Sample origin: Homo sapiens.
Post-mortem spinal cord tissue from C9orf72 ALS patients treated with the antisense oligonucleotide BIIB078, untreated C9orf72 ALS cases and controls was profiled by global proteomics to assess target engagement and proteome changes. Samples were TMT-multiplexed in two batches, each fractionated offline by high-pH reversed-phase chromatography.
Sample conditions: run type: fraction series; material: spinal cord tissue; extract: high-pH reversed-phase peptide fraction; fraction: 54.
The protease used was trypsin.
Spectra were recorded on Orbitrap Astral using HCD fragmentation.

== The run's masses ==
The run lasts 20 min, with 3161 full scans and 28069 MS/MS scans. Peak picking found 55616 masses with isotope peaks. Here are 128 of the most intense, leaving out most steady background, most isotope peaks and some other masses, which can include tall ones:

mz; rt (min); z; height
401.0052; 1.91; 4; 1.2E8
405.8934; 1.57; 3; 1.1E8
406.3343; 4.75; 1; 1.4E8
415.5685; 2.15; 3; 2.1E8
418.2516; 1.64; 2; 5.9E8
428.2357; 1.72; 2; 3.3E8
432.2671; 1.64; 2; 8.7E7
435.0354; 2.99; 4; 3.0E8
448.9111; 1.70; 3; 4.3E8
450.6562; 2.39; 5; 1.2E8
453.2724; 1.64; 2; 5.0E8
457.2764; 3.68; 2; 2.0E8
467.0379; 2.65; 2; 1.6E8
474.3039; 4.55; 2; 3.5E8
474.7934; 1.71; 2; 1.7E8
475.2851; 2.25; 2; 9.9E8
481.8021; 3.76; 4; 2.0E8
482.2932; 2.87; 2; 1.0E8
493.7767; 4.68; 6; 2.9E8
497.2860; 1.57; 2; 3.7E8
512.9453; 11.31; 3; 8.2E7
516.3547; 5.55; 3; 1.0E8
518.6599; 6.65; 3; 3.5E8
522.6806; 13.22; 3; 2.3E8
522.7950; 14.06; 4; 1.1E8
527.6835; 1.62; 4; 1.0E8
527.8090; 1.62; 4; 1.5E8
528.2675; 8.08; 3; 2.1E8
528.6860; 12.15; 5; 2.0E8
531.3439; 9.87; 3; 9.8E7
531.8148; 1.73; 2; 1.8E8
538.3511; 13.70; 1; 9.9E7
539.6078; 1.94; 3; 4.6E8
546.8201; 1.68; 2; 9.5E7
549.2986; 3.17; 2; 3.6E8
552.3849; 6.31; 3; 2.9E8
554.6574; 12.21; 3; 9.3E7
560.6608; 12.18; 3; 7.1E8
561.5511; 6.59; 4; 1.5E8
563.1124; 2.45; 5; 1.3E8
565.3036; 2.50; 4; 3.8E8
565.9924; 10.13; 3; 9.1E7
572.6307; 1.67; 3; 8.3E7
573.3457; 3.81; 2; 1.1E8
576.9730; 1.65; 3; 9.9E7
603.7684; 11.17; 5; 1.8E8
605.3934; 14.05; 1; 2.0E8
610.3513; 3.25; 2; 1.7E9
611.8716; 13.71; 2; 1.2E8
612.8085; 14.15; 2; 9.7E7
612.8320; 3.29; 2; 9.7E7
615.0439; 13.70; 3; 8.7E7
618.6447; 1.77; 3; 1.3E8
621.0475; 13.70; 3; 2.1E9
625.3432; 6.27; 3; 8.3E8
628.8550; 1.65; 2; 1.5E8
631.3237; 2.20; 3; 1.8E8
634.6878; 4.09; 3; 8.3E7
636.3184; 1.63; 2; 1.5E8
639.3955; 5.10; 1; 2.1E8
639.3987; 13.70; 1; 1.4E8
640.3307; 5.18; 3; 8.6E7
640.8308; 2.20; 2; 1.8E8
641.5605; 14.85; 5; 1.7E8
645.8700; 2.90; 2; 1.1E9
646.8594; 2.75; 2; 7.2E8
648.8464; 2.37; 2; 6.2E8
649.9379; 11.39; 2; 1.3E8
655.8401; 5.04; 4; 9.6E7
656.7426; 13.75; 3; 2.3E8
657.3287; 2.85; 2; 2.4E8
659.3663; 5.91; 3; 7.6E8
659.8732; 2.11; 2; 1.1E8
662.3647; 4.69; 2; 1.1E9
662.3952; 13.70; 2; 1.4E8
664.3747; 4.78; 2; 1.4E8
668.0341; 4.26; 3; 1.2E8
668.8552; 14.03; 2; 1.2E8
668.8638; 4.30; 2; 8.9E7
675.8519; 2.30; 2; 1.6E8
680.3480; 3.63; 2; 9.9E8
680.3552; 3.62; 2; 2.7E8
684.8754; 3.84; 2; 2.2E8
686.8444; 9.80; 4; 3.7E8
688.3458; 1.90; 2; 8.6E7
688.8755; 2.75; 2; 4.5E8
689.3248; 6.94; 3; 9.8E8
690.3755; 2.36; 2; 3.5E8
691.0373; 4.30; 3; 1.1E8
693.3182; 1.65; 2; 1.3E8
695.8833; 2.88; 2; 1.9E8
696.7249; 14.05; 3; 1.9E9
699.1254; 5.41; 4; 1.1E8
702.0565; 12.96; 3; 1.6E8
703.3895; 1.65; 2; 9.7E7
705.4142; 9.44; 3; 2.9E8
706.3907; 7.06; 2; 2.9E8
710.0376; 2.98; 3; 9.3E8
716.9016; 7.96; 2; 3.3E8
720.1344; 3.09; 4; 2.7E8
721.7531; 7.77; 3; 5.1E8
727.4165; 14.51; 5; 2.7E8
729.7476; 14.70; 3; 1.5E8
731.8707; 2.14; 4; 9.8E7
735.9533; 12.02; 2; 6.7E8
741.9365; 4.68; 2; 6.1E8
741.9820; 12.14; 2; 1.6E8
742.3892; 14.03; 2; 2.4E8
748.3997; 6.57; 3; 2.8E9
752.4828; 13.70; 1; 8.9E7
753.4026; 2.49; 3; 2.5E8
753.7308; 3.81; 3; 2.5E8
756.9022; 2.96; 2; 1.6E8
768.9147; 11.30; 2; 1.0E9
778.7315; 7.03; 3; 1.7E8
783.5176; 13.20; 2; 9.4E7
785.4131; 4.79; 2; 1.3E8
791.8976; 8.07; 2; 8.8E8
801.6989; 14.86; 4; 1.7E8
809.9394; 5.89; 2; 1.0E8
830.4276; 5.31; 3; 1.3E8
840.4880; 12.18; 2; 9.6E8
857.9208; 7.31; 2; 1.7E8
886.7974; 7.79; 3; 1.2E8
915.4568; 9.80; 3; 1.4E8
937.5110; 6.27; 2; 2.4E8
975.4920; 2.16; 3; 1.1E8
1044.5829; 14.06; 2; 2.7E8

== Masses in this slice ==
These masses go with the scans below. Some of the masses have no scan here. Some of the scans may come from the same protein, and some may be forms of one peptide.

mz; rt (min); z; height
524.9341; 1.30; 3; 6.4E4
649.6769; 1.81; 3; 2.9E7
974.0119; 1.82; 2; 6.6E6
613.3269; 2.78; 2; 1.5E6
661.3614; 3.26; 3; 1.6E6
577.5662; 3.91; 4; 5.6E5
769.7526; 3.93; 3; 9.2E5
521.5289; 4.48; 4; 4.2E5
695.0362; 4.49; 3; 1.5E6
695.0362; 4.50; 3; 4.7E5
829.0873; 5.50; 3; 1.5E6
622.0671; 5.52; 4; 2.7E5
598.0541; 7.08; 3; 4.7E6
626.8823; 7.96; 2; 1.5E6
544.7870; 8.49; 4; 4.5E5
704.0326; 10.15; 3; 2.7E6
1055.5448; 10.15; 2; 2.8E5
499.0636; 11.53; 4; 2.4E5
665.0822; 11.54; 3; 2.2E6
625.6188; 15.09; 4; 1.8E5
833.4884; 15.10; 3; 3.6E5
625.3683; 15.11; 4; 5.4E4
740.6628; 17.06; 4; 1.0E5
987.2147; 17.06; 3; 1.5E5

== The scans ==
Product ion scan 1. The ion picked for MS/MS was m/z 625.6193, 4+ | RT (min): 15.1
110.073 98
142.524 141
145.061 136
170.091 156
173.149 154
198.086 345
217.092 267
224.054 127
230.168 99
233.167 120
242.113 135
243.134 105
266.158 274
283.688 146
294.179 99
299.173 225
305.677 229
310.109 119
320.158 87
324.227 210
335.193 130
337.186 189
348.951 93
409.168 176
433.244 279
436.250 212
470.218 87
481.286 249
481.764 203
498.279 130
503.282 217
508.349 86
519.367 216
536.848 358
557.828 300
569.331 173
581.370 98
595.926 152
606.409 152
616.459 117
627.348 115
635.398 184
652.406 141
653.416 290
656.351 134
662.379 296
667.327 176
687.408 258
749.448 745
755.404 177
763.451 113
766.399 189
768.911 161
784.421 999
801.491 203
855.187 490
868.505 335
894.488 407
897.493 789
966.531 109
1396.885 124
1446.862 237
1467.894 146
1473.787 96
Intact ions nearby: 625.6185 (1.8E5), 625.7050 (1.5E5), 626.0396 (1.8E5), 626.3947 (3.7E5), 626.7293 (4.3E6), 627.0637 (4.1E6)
Sequences that fit:
- [+304.2071]-YTSQLPPLTAFILPSGGK[+304.2071] at M+1, good, 90%
Fragment annotation:
508.349,y(2)
569.331,b(2)
652.406,y(4)
653.416,y(4) iso1
656.351,b(3)
749.448,y(5)
766.399,b(4)-H2O
784.421,b(4)
801.491,y(13)^2
897.493,b(5)

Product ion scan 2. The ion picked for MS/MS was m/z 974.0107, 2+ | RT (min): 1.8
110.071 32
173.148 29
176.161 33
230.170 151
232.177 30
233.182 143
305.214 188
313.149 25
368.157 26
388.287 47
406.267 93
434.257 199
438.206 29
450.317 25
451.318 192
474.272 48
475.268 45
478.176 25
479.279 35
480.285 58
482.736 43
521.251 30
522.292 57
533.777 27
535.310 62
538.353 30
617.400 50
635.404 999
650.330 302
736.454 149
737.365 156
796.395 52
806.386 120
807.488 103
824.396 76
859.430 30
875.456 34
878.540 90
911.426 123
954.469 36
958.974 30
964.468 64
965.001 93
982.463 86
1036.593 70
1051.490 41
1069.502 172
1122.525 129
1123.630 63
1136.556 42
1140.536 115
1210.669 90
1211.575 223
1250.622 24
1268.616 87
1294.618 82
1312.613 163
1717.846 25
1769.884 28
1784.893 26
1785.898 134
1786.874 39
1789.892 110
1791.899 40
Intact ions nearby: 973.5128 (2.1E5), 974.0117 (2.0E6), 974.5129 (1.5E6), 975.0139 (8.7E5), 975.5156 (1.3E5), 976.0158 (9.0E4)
Sequences that fit:
- [+304.2071]-ETDSSSASAATPSK[+304.2071], firm, 99%
Fragment annotation:
305.214,intact tag
406.267,a(1)
434.257,b(1)
451.318,y(1)
474.272,y(7)-H2O^2
535.310,b(2)
538.353,y(2)
617.400,y(3)-H2O
635.404,y(3)
650.330,b(3)
736.454,y(4)
737.365,b(4)
806.386,b(5)-H2O
807.488,y(5)
824.396,b(5)
878.540,y(6)
911.426,b(6)
954.469,a(7)
964.468,b(7)-H2O
965.001,precursor-H2O^2
982.463,b(7)
1036.593,y(8)
1051.490,b(8)-H2O
1069.502,b(8)
1122.525,b(9)-H2O
1123.630,y(9)
1140.536,b(9)
1210.669,y(10)
1211.575,b(10)
1294.618,b(11)-H2O
1312.613,b(11)

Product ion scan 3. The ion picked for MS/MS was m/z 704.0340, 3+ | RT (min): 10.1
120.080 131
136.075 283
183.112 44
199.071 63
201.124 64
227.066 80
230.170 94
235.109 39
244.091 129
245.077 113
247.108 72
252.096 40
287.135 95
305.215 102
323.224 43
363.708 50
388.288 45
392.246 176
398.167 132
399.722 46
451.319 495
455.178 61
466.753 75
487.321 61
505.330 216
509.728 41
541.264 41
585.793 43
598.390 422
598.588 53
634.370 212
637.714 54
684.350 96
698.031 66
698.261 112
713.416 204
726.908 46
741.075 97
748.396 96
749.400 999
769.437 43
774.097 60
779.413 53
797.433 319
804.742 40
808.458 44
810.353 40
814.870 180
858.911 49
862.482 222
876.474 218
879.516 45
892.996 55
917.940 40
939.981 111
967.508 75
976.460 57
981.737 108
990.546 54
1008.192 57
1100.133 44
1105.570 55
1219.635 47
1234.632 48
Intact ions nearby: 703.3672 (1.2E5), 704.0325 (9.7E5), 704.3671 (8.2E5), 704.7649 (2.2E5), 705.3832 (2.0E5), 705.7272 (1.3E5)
Sequences that fit:
- [+304.2071]-SLEDLQDEYDFK[+304.2071], firm, 99%
Fragment annotation:
120.080,imm F
136.075,imm Y
227.066,int. ED-H2O
244.091,int. QD
245.077,int. ED
305.215,intact tag
392.246,b(1)
451.319,y(1)
487.321,b(2)-H2O
505.330,b(2)
598.390,y(2)
634.370,b(3)
698.031,precursor-H2O^3
713.416,y(3)
749.400,b(4)
862.482,b(5)
876.474,y(4)
990.546,b(6)
1105.570,b(7)

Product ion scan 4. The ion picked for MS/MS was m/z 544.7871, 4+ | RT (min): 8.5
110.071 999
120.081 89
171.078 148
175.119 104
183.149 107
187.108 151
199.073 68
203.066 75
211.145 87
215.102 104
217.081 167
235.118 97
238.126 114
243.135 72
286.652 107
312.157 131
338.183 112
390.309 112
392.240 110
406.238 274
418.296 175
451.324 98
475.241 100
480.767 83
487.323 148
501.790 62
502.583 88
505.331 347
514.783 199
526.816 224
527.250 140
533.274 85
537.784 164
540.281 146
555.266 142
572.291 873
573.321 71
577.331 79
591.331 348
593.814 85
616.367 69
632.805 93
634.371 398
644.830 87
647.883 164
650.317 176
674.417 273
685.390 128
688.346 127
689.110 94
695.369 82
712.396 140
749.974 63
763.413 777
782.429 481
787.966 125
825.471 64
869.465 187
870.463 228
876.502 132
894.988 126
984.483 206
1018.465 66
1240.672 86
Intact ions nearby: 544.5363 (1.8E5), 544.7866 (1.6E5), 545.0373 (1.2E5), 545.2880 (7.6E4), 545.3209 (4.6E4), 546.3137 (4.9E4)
Sequences that fit:
- [+304.2071]-ISEELTDVDSPLPHYR at M+1, firm, 99%
Fragment annotation:
110.071,imm H
175.119,y(1)
183.149,int. PL-CO
187.108,int. DV-CO
199.073,int. SE-H2O
203.066,int. DS
211.145,int. PL
215.102,int. DV
217.081,int. SE
235.118,int. PH
238.126,y(3)^2
243.135,int. EL
286.652,y(4)^2
338.183,y(2)
390.309,a(1)
418.296,b(1)
475.241,y(3)
487.323,b(2)-H2O
505.331,b(2)
533.274,y(9)-H2O^2
540.281,precursor-NH3^4
555.266,y(4)-NH3
572.291,y(4)
616.367,b(3)-H2O
634.371,b(3)
650.317,y(11)^2
685.390,y(5)
763.413,b(4)
782.429,y(6)
869.465,y(7)
870.463,y(7) iso1
876.502,b(5)
984.483,y(8)

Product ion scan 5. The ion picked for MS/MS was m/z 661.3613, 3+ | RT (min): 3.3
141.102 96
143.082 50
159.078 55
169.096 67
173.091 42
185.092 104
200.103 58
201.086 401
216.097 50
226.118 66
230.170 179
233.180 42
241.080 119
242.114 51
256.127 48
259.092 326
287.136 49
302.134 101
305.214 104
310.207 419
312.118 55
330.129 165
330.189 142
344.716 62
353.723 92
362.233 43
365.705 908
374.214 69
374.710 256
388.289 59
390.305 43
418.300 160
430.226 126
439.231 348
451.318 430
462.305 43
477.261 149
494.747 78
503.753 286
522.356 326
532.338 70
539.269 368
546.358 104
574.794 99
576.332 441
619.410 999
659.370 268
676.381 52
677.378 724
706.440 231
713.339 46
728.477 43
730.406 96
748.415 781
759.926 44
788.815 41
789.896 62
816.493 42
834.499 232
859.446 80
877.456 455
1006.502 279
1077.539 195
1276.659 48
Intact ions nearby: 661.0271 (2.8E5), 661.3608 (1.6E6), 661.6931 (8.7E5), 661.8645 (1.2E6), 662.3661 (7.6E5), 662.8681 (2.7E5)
Sequences that fit:
- [+304.2071]-GDVTAEEAAGASPAK[+304.2071], firm, 99%
Fragment annotation:
141.102,int. PA-CO
143.082,int. AA
169.096,int. PA
173.091,int. TA
185.092,int. SP
200.103,int. AAG
201.086,int. AE
216.097,int. GAS
241.080,int. EE-H2O
256.127,int. ASP
259.092,int. EE
287.136,int. AGAS
302.134,int. TAE
305.214,intact tag
310.207,y(3)^2
312.118,int. AEE-H2O
330.129,int. AEE
344.716,y(4)-H2O^2
353.723,y(4)^2
362.233,b(1)
451.318,y(1)
477.261,b(2)
522.356,y(2)
576.332,b(3)
619.410,y(3)
659.370,b(4)-H2O
677.378,b(4)
706.440,y(4)
730.406,b(5)-H2O
748.415,b(5)
816.493,y(6)-H2O
834.499,y(6)
859.446,b(6)-H2O
877.456,b(6)
1006.502,b(7)
1077.539,b(8)

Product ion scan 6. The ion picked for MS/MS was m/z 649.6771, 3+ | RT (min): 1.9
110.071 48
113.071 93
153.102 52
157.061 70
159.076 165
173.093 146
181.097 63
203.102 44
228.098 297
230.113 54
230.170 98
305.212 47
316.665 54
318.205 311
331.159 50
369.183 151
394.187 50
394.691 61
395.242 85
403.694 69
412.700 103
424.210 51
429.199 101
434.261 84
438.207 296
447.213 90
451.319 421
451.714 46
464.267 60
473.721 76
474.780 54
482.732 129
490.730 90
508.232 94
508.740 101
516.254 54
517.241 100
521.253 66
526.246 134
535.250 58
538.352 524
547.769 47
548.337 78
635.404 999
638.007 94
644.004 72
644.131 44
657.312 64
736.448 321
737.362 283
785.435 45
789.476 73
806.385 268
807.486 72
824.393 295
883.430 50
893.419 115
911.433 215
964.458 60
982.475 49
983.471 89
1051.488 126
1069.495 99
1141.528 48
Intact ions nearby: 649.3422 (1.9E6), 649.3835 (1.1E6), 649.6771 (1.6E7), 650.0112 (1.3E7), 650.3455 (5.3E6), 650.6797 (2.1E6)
The same neutral mass as scan 2, in a different charge state and at about the same time. The peaks in common include scan 2's b(5), b(6), b(8), y(1), y(2), y(3), y(4) and y(5).
Sequences that fit:
- [+304.2071]-ETDSSSASAATPSK[+304.2071], firm, 99%
Fragment annotation:
159.076,int. SA
173.093,int. AT
230.113,int. ASA
305.212,intact tag
318.205,y(3)^2
331.159,int. SAAT
395.242,y(5)-H2O^2
451.319,y(1)
538.352,y(2)
635.404,y(3)
644.004,precursor-NH3^3
736.448,y(4)
737.362,b(4)
789.476,y(5)-H2O
806.385,b(5)-H2O
807.486,y(5)
824.393,b(5)
883.430,a(6)
893.419,b(6)-H2O
911.433,b(6)
964.458,b(7)-H2O
1051.488,b(8)-H2O
1069.495,b(8)

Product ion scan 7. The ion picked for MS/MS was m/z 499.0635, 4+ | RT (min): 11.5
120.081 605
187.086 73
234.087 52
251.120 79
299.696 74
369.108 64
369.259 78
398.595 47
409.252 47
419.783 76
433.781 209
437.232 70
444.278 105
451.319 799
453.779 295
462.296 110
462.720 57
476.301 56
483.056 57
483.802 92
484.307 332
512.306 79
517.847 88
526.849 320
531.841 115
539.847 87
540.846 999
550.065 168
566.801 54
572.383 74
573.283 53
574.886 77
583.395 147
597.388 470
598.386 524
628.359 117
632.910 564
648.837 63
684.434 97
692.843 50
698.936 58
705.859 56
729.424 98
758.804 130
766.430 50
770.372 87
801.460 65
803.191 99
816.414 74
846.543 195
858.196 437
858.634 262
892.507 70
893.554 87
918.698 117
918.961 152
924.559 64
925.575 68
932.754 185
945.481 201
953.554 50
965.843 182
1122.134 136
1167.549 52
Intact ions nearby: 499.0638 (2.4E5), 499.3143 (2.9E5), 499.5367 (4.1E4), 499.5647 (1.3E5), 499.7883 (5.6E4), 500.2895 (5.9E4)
Sequences that fit:
- [+304.2071]-K[+304.2071]ETLLAMFK[+304.2071], firm, 99%
Fragment annotation:
120.081,imm F
299.696,y(2)^2
369.259,b(1)^2
433.781,b(2)^2
451.319,y(1)
484.307,b(3)^2
531.841,b(4)-H2O^2
540.846,b(4)^2
597.388,b(5)^2
598.386,y(2)
632.910,b(6)^2
729.424,y(3)

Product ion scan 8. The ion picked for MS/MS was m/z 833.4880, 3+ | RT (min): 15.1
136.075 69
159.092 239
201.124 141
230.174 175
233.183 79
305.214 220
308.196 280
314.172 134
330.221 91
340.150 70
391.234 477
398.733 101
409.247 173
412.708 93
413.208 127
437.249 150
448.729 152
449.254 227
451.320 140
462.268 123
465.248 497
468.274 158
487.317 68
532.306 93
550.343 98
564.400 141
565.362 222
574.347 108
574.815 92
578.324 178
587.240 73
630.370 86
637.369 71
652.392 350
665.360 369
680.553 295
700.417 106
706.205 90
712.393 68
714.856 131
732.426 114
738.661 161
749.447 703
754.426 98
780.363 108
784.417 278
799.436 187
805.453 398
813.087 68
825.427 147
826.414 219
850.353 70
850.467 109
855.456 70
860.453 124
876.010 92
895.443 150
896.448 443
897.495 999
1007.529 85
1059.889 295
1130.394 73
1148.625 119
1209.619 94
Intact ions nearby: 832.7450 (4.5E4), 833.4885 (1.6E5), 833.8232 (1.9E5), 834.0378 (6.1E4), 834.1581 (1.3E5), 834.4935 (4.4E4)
Sequences that fit:
- [+304.2071]-YTSQLPPLTAFILPSGGK[+304.2071], good, 90%
Fragment annotation:
136.075,imm Y
305.214,intact tag
308.196,int. LPP
451.320,y(1)
468.274,b(1)
565.362,y(3)
652.392,y(4)
732.426,y(5)-NH3
749.447,y(5)
784.417,b(4)
897.495,b(5)

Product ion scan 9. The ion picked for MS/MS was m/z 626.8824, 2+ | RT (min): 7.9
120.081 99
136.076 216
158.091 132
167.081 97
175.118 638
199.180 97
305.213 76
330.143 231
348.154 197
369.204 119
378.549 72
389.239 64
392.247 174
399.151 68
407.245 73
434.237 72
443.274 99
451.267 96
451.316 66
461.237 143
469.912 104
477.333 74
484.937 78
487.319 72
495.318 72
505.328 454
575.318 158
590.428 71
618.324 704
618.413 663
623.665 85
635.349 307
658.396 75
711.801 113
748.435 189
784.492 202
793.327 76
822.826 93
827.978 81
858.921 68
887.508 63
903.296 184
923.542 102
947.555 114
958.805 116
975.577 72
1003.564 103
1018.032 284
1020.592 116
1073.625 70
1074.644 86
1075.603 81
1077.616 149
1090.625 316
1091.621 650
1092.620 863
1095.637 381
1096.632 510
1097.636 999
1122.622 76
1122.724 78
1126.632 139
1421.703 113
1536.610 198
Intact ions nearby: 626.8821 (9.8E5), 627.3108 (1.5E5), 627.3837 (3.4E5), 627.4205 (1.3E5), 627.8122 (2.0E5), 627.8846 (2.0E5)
Sequences that fit:
- [+304.2071]-SLIPSYIR, firm, 98%
Fragment annotation:
136.076,imm Y
158.091,y(1)-NH3
175.118,y(1)
305.213,intact tag
330.143,int. PSY-H2O
348.154,int. PSY
392.247,b(1)
434.237,y(3)-NH3
451.267,y(3)
461.237,int. IPSY
477.333,a(2)
487.319,b(2)-H2O
505.328,b(2)
618.324,y(5)-NH3
618.413,b(3)
635.349,y(5)
748.435,y(6)
784.492,b(5)-H2O
947.555,b(6)-H2O

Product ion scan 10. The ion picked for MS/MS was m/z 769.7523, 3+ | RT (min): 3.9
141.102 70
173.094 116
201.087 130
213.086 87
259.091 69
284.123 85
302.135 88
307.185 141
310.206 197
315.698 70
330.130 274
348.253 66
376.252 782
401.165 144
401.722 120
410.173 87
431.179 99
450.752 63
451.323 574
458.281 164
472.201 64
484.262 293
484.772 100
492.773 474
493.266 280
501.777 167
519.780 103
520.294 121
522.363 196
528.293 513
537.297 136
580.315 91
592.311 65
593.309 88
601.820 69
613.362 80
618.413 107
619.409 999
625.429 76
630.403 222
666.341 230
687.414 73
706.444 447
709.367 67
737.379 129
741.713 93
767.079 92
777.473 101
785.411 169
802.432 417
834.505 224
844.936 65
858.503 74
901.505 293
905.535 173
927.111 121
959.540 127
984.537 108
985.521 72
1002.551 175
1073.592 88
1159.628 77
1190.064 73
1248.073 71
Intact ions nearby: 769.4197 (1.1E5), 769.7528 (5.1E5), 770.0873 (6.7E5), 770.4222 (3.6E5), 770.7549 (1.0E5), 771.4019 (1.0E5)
Compared with scan 5, the neutral mass is about 325.17 Da heavier. Recurring here: that scan's y(1), y(2), y(3), y(3)^2, y(4) and y(6). Moved by the same mass: scan 5's b(1) to 687.414 (b(4) here), b(2) to 802.432 (b(5) here), b(3) to 901.505 (b(6) here), b(4) to 1002.551 (b(7) here), b(5) to 1073.592 (b(8) here).
Sequences that fit:
- [+304.2071]-APR[+0.9840]GDVTAEEAAGASPAK[+304.2071], tentative, 60%
Fragment annotation:
173.094,int. TA
201.087,int. AE
259.091,int. EE
284.123,int. TAE-H2O
302.135,int. TAE
307.185,b(3)-NH3^2
310.206,y(3)^2
315.698,b(3)^2
330.130,int. AEE
348.253,a(1)
376.252,b(1)
401.165,int. AEEA
401.722,b(5)^2
431.179,int. TAEE
451.323,y(1)
492.773,b(7)-H2O^2
493.266,b(7)-NH3^2
501.777,b(7)^2
522.363,y(2)
528.293,b(8)-H2O^2
537.297,b(8)^2
593.309,b(9)-NH3^2
601.820,b(9)^2
613.362,b(3)-NH3
619.409,y(3)
666.341,b(10)^2
687.414,b(4)
706.444,y(4)
737.379,b(12)^2
777.473,y(5)
785.411,b(5)-NH3
802.432,b(5)
834.505,y(6)
844.936,b(15)^2
901.505,b(6)
905.535,y(7)
959.540,y(8)-NH3
984.537,b(7)-H2O
985.521,b(7)-NH3
1002.551,b(7)
1073.592,b(8)

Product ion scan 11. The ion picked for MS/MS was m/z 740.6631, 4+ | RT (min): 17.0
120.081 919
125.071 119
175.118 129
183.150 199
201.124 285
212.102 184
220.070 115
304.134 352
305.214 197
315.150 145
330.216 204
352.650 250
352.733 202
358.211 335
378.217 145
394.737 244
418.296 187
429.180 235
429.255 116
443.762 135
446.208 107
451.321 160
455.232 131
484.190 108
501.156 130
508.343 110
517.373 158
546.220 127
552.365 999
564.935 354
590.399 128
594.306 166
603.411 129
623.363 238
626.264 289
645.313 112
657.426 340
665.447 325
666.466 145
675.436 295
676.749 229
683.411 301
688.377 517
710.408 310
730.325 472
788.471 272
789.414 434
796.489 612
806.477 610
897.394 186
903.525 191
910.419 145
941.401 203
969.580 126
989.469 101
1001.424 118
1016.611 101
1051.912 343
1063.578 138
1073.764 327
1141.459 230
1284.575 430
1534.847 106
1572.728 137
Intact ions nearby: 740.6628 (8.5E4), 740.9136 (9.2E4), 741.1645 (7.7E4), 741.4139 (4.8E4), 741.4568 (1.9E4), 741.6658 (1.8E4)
Sequences that fit:
- [+304.2071]-LVASMPLFANADPNFVTAMLTK[+304.2071], firm, 99%
Fragment annotation:
120.081,imm F
304.134,int. TAM
305.214,intact tag
358.211,int. PLF
418.296,b(1)
451.321,y(1)
517.373,b(2)
552.365,y(2)
657.426,b(4)-H2O
665.447,y(3)
675.436,b(4)
788.471,b(5)-H2O
796.489,y(4)
806.477,b(5)
903.525,b(6)
1016.611,b(7)
1534.847,b(12)

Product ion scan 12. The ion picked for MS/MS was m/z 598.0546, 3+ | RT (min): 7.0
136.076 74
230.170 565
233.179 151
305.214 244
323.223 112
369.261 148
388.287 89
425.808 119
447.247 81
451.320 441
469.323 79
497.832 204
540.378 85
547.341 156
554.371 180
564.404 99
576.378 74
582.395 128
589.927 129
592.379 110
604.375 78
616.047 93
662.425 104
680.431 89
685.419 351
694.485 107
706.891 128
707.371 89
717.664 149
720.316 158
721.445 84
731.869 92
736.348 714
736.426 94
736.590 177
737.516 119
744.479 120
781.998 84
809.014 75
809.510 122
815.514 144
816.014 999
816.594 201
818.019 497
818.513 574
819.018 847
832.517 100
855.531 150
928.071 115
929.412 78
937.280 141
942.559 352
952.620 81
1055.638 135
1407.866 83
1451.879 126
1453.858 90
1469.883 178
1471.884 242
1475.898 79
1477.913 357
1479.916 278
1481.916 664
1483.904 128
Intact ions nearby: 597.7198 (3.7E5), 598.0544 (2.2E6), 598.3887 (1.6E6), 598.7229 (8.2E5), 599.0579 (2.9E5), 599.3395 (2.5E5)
Sequences that fit:
- [+304.2071]-K[+304.2071]LSGLSFK[+304.2071], firm, 99%
Fragment annotation:
305.214,intact tag
369.261,b(1)^2
425.808,b(2)^2
451.320,y(1)
469.323,b(3)^2
497.832,b(4)^2
554.371,b(5)^2
592.379,precursor-NH3^3
662.425,b(7)-H2O^2
685.419,y(3)
737.516,b(1)
855.531,y(5)
942.559,y(6)
1055.638,y(7)

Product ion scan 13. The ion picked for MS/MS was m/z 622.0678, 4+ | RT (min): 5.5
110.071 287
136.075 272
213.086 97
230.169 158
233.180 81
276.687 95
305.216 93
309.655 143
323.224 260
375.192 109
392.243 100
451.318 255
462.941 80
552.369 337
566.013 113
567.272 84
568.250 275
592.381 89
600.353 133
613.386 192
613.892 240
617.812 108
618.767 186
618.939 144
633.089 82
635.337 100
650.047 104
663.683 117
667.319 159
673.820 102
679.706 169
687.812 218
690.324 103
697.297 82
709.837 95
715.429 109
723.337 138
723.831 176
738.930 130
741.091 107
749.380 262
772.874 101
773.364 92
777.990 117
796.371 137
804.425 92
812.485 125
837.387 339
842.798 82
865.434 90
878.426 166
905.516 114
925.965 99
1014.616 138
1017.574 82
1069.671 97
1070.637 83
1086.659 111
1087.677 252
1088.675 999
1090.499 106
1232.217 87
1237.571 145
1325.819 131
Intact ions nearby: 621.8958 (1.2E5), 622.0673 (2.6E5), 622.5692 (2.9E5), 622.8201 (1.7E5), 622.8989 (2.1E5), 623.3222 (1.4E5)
Sequences that fit:
- [+304.2071]-SQN[+0.9840]GGEPDFHAVEPYTK[+304.2071], good, 95%
Fragment annotation:
110.071,imm H
136.075,imm Y
276.687,y(2)^2
305.216,intact tag
392.243,b(1)
451.318,y(1)
552.369,y(2)
568.250,int. PDFHA
617.812,precursor-NH3^4
635.337,b(3)
667.319,int. PDFHAV
687.812,b(10)^2
715.429,y(3)
723.337,b(11)^2
749.380,b(5)
772.874,b(12)^2
804.425,y(11)^2
812.485,y(4)
837.387,b(13)^2
878.426,b(6)
925.965,y(14)^2
1090.499,b(8)
1237.571,b(9)

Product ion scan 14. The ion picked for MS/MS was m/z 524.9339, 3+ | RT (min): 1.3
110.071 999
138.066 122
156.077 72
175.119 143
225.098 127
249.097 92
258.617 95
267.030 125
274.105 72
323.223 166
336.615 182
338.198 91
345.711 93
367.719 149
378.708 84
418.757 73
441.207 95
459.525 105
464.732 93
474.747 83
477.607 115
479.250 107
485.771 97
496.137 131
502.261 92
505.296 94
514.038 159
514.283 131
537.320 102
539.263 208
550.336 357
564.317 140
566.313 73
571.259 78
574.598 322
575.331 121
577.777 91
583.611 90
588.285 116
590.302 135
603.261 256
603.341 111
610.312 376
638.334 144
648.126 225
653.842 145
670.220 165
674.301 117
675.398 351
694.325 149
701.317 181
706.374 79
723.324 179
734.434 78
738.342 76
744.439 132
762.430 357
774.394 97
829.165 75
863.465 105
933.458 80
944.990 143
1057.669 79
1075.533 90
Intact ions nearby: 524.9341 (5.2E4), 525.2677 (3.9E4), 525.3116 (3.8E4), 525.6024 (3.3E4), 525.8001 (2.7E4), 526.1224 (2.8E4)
Sequences that fit:
- [+304.2071]-EAAVSHAGSM[+15.9949]HR, firm, 99%
Fragment annotation:
110.071,imm H
175.119,y(1)
485.771,b(7)^2
505.296,b(2)
514.283,b(8)^2
603.261,y(5)
674.301,y(6)
675.398,b(4)
734.434,a(5)
762.430,b(5)
1075.533,y(11)-CH4SO

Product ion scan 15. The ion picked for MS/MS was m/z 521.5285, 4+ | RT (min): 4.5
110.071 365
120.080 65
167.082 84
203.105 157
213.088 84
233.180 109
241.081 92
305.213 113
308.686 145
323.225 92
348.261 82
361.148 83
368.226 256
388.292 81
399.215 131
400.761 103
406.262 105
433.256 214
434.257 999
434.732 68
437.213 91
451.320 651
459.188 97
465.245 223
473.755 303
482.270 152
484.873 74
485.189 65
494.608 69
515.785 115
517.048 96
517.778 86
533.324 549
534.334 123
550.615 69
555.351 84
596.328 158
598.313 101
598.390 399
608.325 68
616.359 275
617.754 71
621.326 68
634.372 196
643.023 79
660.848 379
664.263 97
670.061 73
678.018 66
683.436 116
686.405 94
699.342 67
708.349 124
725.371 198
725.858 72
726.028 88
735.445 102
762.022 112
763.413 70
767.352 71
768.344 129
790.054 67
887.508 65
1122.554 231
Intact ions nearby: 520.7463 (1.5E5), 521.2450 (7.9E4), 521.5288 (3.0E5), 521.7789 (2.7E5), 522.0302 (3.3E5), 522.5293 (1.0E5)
Sequences that fit:
- [+304.2071]-EVTEEDLNNHFK[+304.2071], firm, 99%
Fragment annotation:
110.071,imm H
120.080,imm F
305.213,intact tag
368.226,y(3)^2
406.262,a(1)
434.257,b(1)
451.320,y(1)
473.755,y(5)-NH3^2
482.270,y(5)^2
533.324,b(2)
550.615,y(11)^3
596.328,y(7)^2
598.390,y(2)
616.359,b(3)-H2O
634.372,b(3)
660.848,y(8)^2
725.371,y(9)^2
735.445,y(3)
763.413,b(4)

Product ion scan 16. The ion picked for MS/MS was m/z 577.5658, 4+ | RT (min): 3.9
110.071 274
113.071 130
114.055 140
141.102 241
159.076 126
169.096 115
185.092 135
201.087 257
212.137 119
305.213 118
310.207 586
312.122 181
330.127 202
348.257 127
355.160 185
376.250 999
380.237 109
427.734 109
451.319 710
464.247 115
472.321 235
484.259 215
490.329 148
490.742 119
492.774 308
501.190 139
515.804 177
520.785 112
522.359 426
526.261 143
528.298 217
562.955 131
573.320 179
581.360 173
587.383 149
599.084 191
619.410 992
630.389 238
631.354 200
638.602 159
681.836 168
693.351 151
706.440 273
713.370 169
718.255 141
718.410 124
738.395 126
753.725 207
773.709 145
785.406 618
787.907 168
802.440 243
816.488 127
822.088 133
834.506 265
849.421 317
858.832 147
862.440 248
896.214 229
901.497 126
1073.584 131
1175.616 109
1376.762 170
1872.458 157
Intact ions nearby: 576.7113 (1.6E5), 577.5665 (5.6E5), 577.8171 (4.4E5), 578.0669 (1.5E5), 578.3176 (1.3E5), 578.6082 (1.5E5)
Compared with scan 5, the neutral mass is about 325.17 Da heavier. Shared peaks include that scan's y(1), y(2), y(3), y(3)^2, y(4) and y(6). Shifted by that mass: scan 5's b(2) to 802.440 (b(5) here), b(3) to 901.497 (b(6) here), b(5) to 1073.584 (b(8) here).
Sequences that fit:
- [+304.2071]-APR[+0.9840]GDVTAEEAAGASPAK[+304.2071], good, 90%
Fragment annotation:
141.102,int. PA-CO
159.076,int. AS
169.096,int. PA
185.092,int. SP
201.087,int. AE
305.213,intact tag
310.207,y(3)^2
330.127,int. AEE
348.257,a(1)
376.250,b(1)
380.237,y(5)-H2O^2
451.319,y(1)
492.774,b(7)-H2O^2
522.359,y(2)
526.261,int. PR[+0.9840]GDV
528.298,b(8)-H2O^2
573.320,precursor-NH3^4
619.410,y(3)
630.389,b(3)
693.351,b(11)-NH3^2
706.440,y(4)
785.406,b(5)-NH3
802.440,b(5)
816.488,y(6)-H2O
834.506,y(6)
901.497,b(6)
1073.584,b(8)

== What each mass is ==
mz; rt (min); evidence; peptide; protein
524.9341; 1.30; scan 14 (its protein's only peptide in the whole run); [+304.2071]-EAAVSHAGSM[+15.9949]HR; NCKAP1 (rests on one peptide)
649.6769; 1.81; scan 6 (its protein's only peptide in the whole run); [+304.2071]-ETDSSSASAATPSK[+304.2071]; USP14 (rests on one peptide)
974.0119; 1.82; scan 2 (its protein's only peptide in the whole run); [+304.2071]-ETDSSSASAATPSK[+304.2071]; USP14 (rests on one peptide)
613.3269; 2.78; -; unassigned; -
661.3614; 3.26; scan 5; [+304.2071]-GDVTAEEAAGASPAK[+304.2071]; MARCKSL1
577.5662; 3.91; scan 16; [+304.2071]-APR[+0.9840]GDVTAEEAAGASPAK[+304.2071]; MARCKSL1
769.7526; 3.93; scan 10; [+304.2071]-APR[+0.9840]GDVTAEEAAGASPAK[+304.2071] (uncertain); MARCKSL1, if the peptide is right
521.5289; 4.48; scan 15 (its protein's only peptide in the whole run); [+304.2071]-EVTEEDLNNHFK[+304.2071]; HIBCH (rests on one peptide)
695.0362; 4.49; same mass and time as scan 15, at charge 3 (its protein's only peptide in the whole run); [+304.2071]-EVTEEDLNNHFK[+304.2071]; HIBCH (rests on one peptide)
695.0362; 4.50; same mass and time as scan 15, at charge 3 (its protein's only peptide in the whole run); [+304.2071]-EVTEEDLNNHFK[+304.2071]; HIBCH (rests on one peptide)
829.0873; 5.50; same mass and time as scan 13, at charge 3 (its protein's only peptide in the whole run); [+304.2071]-SQN[+0.9840]GGEPDFHAVEPYTK[+304.2071]; STAT1 (rests on one peptide)
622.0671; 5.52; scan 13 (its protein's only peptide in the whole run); [+304.2071]-SQN[+0.9840]GGEPDFHAVEPYTK[+304.2071]; STAT1 (rests on one peptide)
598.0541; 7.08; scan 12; [+304.2071]-K[+304.2071]LSGLSFK[+304.2071]; MARCKSL1
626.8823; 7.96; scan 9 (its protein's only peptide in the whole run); [+304.2071]-SLIPSYIR; RAB6B (or a close relative) (rests on one peptide)
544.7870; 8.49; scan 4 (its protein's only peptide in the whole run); [+304.2071]-ISEELTDVDSPLPHYR at M+1; ERMN (rests on one peptide)
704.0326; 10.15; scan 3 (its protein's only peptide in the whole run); [+304.2071]-SLEDLQDEYDFK[+304.2071]; STAT1 (rests on one peptide)
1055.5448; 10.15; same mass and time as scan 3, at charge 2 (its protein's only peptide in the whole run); [+304.2071]-SLEDLQDEYDFK[+304.2071]; STAT1 (rests on one peptide)
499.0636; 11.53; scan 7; [+304.2071]-K[+304.2071]ETLLAMFK[+304.2071]; TARS1
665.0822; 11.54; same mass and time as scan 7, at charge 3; [+304.2071]-K[+304.2071]ETLLAMFK[+304.2071]; TARS1
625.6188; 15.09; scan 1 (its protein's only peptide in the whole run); [+304.2071]-YTSQLPPLTAFILPSGGK[+304.2071] at M+1; MMAB (rests on one peptide)
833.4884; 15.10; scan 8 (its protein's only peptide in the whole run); [+304.2071]-YTSQLPPLTAFILPSGGK[+304.2071]; MMAB (rests on one peptide)
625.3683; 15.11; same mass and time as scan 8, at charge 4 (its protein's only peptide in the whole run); [+304.2071]-YTSQLPPLTAFILPSGGK[+304.2071]; MMAB (rests on one peptide)
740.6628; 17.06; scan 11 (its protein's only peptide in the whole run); [+304.2071]-LVASMPLFANADPNFVTAMLTK[+304.2071]; HCN2 (rests on one peptide)
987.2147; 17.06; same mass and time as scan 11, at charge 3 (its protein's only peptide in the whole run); [+304.2071]-LVASMPLFANADPNFVTAMLTK[+304.2071]; HCN2 (rests on one peptide)

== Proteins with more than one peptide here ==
- Scans 3 and 13: 2 peptides of Signal transducer and activator of transcription 1-alpha/beta (STAT1, P42224). These scans cover residues 162-173 and 620-636 of its 750 residues.
- Scans 5, 12 and 16: 3 peptides of MARCKS-related protein (MARCKSL1, P49006). These scans cover residues 8-25 and 99-106 of its 195 residues. Scan 10 may belong here too.